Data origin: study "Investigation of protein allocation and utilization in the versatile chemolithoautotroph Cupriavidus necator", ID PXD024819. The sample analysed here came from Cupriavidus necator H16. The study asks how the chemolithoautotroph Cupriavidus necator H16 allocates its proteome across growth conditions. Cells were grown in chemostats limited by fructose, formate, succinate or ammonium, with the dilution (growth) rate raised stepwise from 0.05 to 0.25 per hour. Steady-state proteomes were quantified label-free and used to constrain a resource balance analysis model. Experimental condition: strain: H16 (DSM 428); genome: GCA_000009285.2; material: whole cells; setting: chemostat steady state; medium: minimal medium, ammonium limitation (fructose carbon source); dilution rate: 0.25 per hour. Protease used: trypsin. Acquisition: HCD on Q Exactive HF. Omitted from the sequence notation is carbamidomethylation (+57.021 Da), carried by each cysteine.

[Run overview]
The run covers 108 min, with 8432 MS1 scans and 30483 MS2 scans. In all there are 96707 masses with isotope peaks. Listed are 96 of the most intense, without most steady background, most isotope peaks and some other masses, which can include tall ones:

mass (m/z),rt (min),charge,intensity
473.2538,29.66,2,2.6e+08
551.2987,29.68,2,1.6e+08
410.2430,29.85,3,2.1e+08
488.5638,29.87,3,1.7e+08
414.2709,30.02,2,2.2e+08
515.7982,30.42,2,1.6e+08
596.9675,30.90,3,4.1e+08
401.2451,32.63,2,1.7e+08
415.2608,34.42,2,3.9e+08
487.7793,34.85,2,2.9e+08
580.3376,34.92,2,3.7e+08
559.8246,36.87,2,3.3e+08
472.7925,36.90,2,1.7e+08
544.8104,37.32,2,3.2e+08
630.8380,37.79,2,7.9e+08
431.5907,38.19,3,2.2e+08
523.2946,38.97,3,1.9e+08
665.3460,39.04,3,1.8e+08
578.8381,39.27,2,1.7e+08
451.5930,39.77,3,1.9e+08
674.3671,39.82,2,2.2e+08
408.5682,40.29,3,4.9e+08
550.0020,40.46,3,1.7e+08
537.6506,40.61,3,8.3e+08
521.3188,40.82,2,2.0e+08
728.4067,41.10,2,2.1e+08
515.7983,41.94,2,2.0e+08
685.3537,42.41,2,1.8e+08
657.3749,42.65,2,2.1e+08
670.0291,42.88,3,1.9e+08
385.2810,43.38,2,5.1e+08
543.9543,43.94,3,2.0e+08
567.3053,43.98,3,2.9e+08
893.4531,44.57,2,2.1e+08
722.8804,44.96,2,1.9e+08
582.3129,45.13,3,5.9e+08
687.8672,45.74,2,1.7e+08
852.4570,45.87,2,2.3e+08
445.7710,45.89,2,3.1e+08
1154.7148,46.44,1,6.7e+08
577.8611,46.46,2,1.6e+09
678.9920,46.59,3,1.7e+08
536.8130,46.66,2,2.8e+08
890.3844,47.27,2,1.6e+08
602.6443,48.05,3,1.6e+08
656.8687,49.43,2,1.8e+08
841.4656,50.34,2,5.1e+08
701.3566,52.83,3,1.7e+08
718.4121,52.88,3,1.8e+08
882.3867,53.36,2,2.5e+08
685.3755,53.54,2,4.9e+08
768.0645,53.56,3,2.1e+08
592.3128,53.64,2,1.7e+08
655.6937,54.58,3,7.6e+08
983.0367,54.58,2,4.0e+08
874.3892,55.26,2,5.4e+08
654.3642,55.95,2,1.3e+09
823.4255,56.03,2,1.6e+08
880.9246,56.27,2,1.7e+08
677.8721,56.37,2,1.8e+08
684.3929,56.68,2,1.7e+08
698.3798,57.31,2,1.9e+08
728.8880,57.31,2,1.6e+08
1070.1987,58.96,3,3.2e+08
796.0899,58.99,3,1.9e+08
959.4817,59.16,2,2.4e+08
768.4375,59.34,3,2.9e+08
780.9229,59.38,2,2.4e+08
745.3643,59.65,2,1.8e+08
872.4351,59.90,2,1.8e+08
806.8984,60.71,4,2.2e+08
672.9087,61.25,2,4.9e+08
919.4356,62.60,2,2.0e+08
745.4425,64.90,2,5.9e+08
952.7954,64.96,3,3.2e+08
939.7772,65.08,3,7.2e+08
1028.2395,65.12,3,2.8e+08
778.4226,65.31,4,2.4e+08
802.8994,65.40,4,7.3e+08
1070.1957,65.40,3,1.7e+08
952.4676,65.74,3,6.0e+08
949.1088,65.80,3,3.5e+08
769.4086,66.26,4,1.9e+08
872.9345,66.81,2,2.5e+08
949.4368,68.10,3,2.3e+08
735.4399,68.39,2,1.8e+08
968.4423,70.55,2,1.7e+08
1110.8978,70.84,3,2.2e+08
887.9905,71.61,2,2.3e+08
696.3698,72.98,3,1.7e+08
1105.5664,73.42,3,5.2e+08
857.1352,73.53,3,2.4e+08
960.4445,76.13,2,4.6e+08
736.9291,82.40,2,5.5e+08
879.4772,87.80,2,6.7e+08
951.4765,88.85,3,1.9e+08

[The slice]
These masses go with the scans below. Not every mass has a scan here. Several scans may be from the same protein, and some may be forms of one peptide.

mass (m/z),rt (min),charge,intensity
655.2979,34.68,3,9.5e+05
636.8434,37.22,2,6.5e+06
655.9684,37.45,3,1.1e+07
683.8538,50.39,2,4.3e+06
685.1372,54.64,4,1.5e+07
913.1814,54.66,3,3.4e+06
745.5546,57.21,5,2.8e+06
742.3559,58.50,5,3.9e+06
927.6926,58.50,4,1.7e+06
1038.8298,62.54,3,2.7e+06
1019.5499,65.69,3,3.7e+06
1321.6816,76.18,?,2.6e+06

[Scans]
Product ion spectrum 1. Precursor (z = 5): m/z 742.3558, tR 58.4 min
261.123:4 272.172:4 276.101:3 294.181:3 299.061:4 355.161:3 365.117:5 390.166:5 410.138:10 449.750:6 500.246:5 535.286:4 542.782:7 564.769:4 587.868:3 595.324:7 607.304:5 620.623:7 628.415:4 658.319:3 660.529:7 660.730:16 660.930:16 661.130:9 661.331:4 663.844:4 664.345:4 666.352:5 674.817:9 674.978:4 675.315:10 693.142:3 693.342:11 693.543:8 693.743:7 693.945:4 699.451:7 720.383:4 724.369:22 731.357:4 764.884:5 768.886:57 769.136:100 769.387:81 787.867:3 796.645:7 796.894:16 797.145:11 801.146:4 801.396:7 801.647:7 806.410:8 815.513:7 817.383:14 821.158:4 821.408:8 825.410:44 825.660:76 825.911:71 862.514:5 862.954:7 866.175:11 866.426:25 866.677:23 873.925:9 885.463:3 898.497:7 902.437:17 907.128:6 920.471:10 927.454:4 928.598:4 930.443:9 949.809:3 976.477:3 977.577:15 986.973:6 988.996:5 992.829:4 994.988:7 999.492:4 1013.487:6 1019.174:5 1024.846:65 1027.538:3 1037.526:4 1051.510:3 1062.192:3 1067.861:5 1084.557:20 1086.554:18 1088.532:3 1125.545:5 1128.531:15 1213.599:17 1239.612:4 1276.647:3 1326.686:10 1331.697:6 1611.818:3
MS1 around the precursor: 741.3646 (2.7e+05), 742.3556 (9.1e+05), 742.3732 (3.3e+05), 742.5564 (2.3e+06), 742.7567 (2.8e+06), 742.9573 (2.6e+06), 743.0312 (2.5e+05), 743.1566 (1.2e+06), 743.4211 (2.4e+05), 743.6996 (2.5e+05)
Sequence: DMYPEPQEYRVEPPHDLGDILEGEFRPGFFK
Confidence: 99%
Alternatives: none
Source protein: Pantothenate synthetase (panC, Q0K7I6)
Fragment ions: {"y2": 294.181, "int EPQ": 355.161, "int YPE": 390.166, "b3": 410.138, "y7^2": 449.750, "y9^2": 542.782, "y5": 595.324, "y10^2": 607.304, "y28^5": 660.529, "y28^5+i": 660.730, "y28^5+2i": 660.930, "y28^5+3i": 661.130, "y11^2": 663.844, "y11^2+i": 664.345, "y29^5": 693.142, "y29^5+i": 693.342, "y29^5+2i": 693.543, "y29^5+3i": 693.743, "y12^2": 720.383, "y19^3": 724.369, "y13-NH3^2": 769.387, "y14^2": 806.410, "y15^2": 862.954, "y7": 898.497, "y16^2": 920.471, "y24^3": 949.809, "y17^2": 988.996, "y26^3": 1024.846, "y8": 1027.538, "y18^2": 1037.526, "y27^3": 1067.861, "y9": 1084.557, "y10": 1213.599, "y11": 1326.686, "y14": 1611.818}

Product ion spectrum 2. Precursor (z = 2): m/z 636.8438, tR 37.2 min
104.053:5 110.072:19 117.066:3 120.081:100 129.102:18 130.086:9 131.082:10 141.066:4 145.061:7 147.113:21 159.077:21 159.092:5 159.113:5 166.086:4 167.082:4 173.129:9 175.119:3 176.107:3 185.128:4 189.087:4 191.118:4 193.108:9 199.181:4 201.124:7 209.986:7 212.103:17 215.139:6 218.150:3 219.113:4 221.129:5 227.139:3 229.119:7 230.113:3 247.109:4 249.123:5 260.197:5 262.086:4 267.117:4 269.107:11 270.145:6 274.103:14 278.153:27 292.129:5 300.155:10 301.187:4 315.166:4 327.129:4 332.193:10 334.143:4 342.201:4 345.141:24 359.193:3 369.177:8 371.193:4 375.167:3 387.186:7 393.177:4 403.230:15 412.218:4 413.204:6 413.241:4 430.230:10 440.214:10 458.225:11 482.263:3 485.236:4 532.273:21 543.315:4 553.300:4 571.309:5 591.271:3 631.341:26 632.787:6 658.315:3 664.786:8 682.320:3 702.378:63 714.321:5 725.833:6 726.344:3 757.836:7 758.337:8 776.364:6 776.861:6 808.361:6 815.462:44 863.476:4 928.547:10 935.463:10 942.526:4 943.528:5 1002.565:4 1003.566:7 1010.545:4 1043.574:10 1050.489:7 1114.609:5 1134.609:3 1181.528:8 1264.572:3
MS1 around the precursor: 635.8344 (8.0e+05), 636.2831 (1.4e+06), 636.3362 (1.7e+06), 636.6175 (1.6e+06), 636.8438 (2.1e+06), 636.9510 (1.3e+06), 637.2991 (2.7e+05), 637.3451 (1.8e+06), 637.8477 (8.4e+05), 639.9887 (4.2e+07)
Sequence: ASADLLAVEANAK
Confidence: 99%
Alternatives: none
Source protein: Pantothenate synthetase (panC, Q0K7I6)
Fragment ions: {"y1-H2O": 129.102, "y1-NH3": 130.086, "a2": 131.082, "b2-H2O": 141.066, "y1": 147.113, "b2": 159.077, "int LA": 185.128, "y2-NH3": 201.124, "b3-H2O": 212.103, "y2": 218.150, "int DL": 229.119, "b3": 230.113, "int SAD": 274.103, "int ADL": 300.155, "y3-NH3": 315.166, "b4-H2O": 327.129, "y3": 332.193, "int DLL": 342.201, "b4": 345.141, "int AVEA": 371.193, "int SADL": 387.186, "y4": 403.230, "int ADLL": 413.241, "a5": 430.230, "b5-H2O": 440.214, "b5": 458.225, "y5": 532.273, "a6": 543.315, "b6-H2O": 553.300, "b6": 571.309, "y6": 631.341, "y7": 702.378, "y8": 815.462, "y9": 928.547, "y10": 1043.574, "y11": 1114.609}
Likely also present: SGFTSVM(+15.99)MDGSLREDMK/3 at m/z 636.28, with b2 145.061, y2 278.153, b3 292.129, b4 393.177, y8 935.463, y9 1050.489, y10 1181.528

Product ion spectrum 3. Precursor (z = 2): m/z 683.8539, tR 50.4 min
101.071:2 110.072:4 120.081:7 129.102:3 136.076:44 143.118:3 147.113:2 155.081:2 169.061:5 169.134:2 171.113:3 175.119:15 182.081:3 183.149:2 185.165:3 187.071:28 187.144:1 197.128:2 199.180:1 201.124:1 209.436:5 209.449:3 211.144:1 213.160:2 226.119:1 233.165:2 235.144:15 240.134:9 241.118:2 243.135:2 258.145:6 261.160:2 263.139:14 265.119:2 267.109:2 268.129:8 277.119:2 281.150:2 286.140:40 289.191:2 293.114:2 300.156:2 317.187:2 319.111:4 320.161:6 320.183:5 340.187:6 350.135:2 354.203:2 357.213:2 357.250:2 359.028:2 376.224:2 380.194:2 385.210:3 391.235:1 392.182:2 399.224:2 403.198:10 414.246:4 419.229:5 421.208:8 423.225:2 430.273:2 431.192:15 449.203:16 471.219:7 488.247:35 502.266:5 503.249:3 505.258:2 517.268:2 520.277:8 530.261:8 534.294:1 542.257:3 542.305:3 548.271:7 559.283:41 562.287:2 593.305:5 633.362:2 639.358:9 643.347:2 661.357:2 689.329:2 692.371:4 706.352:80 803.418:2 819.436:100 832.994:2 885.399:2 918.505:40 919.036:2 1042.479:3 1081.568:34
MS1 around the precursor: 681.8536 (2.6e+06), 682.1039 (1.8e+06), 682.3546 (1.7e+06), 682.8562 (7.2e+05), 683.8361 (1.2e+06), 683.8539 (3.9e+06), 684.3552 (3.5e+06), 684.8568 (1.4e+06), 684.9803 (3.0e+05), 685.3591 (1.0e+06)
Sequence: EGVYVLFAPSER
Confidence: 99%
Alternatives: none
Source protein: Pantothenate synthetase (panC, Q0K7I6)
Fragment ions: {"immonium F": 120.081, "immonium Y": 136.076, "b2-H2O": 169.061, "y1": 175.119, "int VL-CO": 185.165, "b2": 187.071, "int VL": 213.160, "int LF-CO": 233.165, "int VY-CO": 235.144, "a3": 258.145, "int LF": 261.160, "int VY": 263.139, "b3-H2O": 268.129, "b3": 286.140, "int GVY": 320.161, "int YVL": 376.224, "int FAPS": 403.198, "int GVYV": 419.229, "a4": 421.208, "b4-H2O": 431.192, "b4": 449.203, "y4-NH3": 471.219, "y4": 488.247, "a5": 520.277, "b5-H2O": 530.261, "y5-NH3": 542.257, "b5": 548.271, "y5": 559.283, "a6": 633.362, "b6-H2O": 643.347, "b6": 661.357, "y6-NH3": 689.329, "y6": 706.352, "y7": 819.436, "y8": 918.505, "y9": 1081.568}

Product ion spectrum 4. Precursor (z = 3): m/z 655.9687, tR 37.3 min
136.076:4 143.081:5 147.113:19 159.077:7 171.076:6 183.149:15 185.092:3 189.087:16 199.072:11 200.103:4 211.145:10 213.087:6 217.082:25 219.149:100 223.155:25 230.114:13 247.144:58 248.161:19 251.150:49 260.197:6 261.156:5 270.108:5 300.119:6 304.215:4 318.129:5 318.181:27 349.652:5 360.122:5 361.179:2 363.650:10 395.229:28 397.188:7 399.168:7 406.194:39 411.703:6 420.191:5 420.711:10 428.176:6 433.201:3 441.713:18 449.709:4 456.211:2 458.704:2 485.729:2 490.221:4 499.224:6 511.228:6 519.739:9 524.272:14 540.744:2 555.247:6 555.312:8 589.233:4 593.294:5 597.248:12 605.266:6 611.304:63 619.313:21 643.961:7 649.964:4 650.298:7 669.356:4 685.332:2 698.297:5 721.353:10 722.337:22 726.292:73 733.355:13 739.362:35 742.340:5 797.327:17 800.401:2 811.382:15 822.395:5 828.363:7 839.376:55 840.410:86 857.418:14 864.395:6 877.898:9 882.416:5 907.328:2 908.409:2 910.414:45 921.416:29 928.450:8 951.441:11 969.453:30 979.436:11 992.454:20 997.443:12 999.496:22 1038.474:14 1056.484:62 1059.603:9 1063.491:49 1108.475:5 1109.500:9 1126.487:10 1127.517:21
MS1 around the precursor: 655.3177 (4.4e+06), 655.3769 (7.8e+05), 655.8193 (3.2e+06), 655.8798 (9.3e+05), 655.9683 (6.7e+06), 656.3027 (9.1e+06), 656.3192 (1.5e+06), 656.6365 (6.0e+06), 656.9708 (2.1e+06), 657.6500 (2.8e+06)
Sequence: unidentified

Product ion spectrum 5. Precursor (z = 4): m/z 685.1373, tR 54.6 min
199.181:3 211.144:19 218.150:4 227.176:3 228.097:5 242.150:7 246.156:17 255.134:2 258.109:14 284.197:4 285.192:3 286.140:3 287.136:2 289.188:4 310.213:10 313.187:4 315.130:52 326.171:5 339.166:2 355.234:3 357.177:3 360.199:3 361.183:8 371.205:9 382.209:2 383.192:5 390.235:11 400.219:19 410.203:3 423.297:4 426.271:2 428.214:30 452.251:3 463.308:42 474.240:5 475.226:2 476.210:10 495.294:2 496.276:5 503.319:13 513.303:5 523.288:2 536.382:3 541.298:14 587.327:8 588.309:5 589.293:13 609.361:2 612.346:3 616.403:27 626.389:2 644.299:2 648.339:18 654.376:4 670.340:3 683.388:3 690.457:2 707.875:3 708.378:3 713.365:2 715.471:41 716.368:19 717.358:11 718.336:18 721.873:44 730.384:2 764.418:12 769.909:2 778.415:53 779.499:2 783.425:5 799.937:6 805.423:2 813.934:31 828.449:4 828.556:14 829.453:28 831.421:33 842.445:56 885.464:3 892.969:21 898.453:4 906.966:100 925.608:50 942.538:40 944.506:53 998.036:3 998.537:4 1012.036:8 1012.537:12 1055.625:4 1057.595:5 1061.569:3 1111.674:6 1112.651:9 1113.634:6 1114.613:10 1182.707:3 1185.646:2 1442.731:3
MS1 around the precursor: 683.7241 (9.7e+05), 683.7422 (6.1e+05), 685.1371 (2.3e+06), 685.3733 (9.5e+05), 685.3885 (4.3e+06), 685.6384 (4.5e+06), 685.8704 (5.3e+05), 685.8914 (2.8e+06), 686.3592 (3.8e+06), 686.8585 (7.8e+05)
Sequence: RVDLQAPTREEFLAGEPLVILTAAK
Confidence: 99%
Alternatives: none
Source protein: Pantothenate synthetase (panC, Q0K7I6)
Fragment ions: {"int IL-CO": 199.181, "int PL": 211.144, "y2": 218.150, "int IL": 227.176, "int LQ": 242.150, "y3": 289.188, "int PLV": 310.213, "int LQA": 313.187, "int DLQ": 357.177, "b3": 371.205, "b7-NH3^2": 382.209, "y4": 390.235, "int PLVI": 423.297, "y9^2": 463.308, "y5": 503.319, "int PLVIL": 536.382, "b5": 612.346, "y6": 616.403, "b11^2": 648.339, "b6": 683.388, "b12-NH3^2": 713.365, "y7": 715.471, "b12^2": 721.873, "b13-NH3^2": 769.909, "b13^2": 778.415, "b14-NH3^2": 805.423, "b14^2": 813.934, "y8": 828.556, "b15^2": 842.445, "b16-NH3^2": 898.453, "b16^2": 906.966, "y9": 925.608, "b18^2": 1012.036, "b18^2+i": 1012.537, "b19^2": 1061.569, "y11": 1111.674, "y12": 1182.707, "b12": 1442.731}
Likely also present: DAAGILLEINNAR/2 at m/z 685.38, with y2 246.156, b3 258.109, b4 315.130, y3 360.199, b5 428.214, y4 474.240, b6 541.298, y5 587.327, y6 716.368, b8 783.425, y7 829.453, y8 942.538, y9 1055.625

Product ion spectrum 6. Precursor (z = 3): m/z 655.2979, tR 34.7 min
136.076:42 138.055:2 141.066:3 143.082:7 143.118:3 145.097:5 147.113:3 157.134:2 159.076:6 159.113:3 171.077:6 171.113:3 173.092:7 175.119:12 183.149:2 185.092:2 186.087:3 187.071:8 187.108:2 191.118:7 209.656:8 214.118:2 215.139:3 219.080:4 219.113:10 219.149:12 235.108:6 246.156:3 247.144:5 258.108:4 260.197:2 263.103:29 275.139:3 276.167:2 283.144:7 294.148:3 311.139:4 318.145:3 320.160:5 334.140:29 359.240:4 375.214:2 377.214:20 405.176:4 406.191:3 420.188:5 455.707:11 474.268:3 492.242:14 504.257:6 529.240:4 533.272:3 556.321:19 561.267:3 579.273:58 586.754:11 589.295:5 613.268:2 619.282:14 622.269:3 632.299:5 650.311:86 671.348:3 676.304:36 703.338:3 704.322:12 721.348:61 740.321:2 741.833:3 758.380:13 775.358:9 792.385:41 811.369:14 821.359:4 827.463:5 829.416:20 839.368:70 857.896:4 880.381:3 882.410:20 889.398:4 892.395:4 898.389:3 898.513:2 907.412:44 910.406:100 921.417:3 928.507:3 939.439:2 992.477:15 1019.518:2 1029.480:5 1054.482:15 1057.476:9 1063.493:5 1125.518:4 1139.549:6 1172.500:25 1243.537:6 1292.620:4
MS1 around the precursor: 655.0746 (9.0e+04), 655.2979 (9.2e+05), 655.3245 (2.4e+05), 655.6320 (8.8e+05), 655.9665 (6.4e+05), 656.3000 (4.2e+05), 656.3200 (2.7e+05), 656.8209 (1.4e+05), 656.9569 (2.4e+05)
Sequence: RFAEDGYAFDAAASDTTR
Confidence: 99%
Alternatives: none
Source protein: UPF0246 protein H16_A1106 (H16_A1106, Q0KCM4)
Fragment ions: {"immonium Y": 136.076, "int AS-H2O": 141.066, "int AA": 143.082, "int AS": 159.076, "y1": 175.119, "int DA": 187.071, "int FA-CO": 191.118, "int AAA": 214.118, "int FA": 219.113, "int YA": 235.108, "int DAA": 258.108, "int FD": 263.103, "y2": 276.167, "int AFD": 334.140, "b3": 375.214, "y3": 377.214, "int AFDA": 405.176, "b7^2": 420.188, "b8^2": 455.707, "y4": 492.242, "b4": 504.257, "b9^2": 529.240, "y5-H2O": 561.267, "y5": 579.273, "b10^2": 586.754, "b11-H2O^2": 613.268, "b5": 619.282, "b11^2": 622.269, "y6-H2O": 632.299, "y6": 650.311, "b6": 676.304, "y7-H2O": 703.338, "y7-NH3": 704.322, "y7": 721.348, "y8-NH3": 775.358, "y8": 792.385, "a7": 811.369, "b7-H2O": 821.359, "b7": 839.368, "a8": 882.410, "y9-H2O": 889.398, "b8-H2O": 892.395, "y9": 907.412, "b8": 910.406, "a9": 1029.480, "y10": 1054.482, "b9": 1057.476, "y11": 1125.518, "b10": 1172.500, "b11": 1243.537}
Likely also present: ETHSGVEASVTVKPSYGLADDDIAR/4 at m/z 655.08, with y2 246.156, y3 359.240, y4 474.268, y5 589.295, b7 740.321, b9 898.389, y12 1292.620

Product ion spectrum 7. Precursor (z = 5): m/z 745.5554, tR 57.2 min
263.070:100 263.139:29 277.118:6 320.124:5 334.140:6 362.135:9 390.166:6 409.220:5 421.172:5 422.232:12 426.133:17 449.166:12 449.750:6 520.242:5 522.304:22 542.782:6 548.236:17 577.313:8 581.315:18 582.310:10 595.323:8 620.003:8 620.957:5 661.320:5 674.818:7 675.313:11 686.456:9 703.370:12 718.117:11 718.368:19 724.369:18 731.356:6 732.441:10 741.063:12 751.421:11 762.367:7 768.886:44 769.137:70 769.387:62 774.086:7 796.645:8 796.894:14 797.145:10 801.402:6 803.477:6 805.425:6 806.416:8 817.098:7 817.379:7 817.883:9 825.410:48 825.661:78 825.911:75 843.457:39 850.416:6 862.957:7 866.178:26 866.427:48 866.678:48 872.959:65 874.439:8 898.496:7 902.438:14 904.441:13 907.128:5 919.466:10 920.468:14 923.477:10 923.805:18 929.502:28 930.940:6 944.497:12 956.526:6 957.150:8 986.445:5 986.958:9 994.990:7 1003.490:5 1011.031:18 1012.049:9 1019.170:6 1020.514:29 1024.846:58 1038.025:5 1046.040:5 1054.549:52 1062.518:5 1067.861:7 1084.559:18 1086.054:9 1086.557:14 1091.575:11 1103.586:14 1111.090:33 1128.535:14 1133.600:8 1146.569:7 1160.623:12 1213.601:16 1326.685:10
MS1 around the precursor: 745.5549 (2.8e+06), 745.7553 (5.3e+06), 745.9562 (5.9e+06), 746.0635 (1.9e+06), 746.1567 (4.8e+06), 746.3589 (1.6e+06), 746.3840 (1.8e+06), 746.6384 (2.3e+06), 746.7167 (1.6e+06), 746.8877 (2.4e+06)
Against scan 1, the neutral mass is about 16.00 Da heavier. The peaks in common include that scan's y10, y11, y14^2, y15^2, y16^2, y19^3, y26^3 and y27^3. Shifted by that mass: that scan's b3 to 426.133.
Sequence: DM(+15.99)YPEPQEYRVEPPHDLGDILEGEFRPGFFK
Confidence: 90%
Alternatives: none
Source protein: Pantothenate synthetase (panC, Q0K7I6)
Fragment ions: {"b2": 263.070, "int GEF": 334.140, "b3-CH4SO": 362.135, "int YPE": 390.166, "int QEY": 421.172, "b3": 426.133, "y7^2": 449.750, "y9^2": 542.782, "y5": 595.323, "y19^3": 724.369, "y6": 751.421, "y13-NH3^2": 769.387, "y14^2": 806.416, "y15^2": 862.957, "y7": 898.496, "y16^2": 920.468, "y26^3": 1024.846, "y27^3": 1067.861, "y9": 1084.559, "y19^2": 1086.054, "y19^2+i": 1086.557, "y10": 1213.601, "y11": 1326.685}
Likely also present: QYLAGELELEFTPQGTLAEK/3 at m/z 746.38, with y8 843.457, b8 904.441, y10 1091.575, b10 1146.569

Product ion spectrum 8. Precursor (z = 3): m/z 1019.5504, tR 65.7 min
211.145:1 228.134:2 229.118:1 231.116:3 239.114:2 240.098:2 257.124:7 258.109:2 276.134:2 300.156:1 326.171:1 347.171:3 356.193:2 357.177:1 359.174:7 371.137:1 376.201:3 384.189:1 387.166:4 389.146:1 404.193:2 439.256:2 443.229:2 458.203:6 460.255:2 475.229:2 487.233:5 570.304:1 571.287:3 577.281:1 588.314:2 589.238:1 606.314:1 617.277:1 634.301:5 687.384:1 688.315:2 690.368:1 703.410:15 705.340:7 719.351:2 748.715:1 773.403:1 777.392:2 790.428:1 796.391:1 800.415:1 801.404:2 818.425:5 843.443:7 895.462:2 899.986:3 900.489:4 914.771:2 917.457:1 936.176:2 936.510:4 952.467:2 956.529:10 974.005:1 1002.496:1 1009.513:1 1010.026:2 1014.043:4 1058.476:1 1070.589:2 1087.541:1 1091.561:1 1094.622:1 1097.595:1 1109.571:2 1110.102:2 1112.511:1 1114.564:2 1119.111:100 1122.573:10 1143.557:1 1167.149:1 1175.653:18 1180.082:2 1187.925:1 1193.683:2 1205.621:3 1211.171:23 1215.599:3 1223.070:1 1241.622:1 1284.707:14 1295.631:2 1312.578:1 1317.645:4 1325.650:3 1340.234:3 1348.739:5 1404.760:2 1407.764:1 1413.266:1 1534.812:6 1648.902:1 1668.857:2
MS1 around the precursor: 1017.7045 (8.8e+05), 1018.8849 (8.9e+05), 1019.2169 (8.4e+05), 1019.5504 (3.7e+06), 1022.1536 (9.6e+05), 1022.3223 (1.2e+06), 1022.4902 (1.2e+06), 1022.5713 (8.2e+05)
Sequence: MVQQFALPIDIIPAETIRAEDGLALSSR isolated at M+2
Confidence: 90%
Alternatives: none
Source protein: Pantothenate synthetase (panC, Q0K7I6)
Fragment ions: {"int LP": 211.145, "int VQ": 228.134, "int ID": 229.118, "b2": 231.116, "int QQ": 257.124, "int QF": 276.134, "int PID": 326.171, "int QFA": 347.171, "int VQQ": 356.193, "int DGLA": 357.177, "b3": 359.174, "int QQF": 404.193, "int LPID": 439.256, "int QFAL": 460.255, "int QQFA": 475.229, "b4": 487.233, "b5-NH3": 617.277, "b5": 634.301, "b6-NH3": 688.315, "y7": 703.410, "b6": 705.340, "a7": 790.428, "b7-H2O": 800.415, "b7-NH3": 801.404, "b7": 818.425, "y16^2": 843.443, "y17^2": 899.986, "y17^2+i": 900.489, "y18^2": 956.529, "y19^2": 1014.043, "y20^2": 1070.589, "b20-H2O^2": 1110.102, "b20^2": 1119.111, "y22-NH3^2": 1167.149, "y22^2": 1175.653, "y23^2": 1211.171, "y24^2": 1284.707, "y25-NH3^2": 1340.234, "y25^2": 1348.739, "y16-NH3": 1668.857}

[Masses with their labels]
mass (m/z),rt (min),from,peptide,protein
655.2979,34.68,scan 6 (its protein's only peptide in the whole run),RFAEDGYAFDAAASDTTR,UPF0246 protein H16_A1106 (Q0KCM4) (rests on one peptide)
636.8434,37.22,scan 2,ASADLLAVEANAK,panC
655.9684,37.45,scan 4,unassigned,-
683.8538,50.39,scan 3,EGVYVLFAPSER,panC
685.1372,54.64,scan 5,RVDLQAPTREEFLAGEPLVILTAAK,panC
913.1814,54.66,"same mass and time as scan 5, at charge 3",RVDLQAPTREEFLAGEPLVILTAAK,panC
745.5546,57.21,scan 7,DM(+15.99)YPEPQEYRVEPPHDLGDILEGEFRPGFFK,panC
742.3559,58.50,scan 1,DMYPEPQEYRVEPPHDLGDILEGEFRPGFFK,panC
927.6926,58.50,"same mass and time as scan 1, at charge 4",DMYPEPQEYRVEPPHDLGDILEGEFRPGFFK,panC
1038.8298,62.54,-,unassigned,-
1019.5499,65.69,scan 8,MVQQFALPIDIIPAETIRAEDGLALSSR isolated at M+2,panC
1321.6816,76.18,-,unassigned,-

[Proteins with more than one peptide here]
- Scans 1, 2, 3, 5, 7 and 8: 5 peptides of Pantothenate synthetase (panC, Q0K7I6). These scans cover residues 81-123, 157-184, 216-228 and 246-270 of its 282 residues.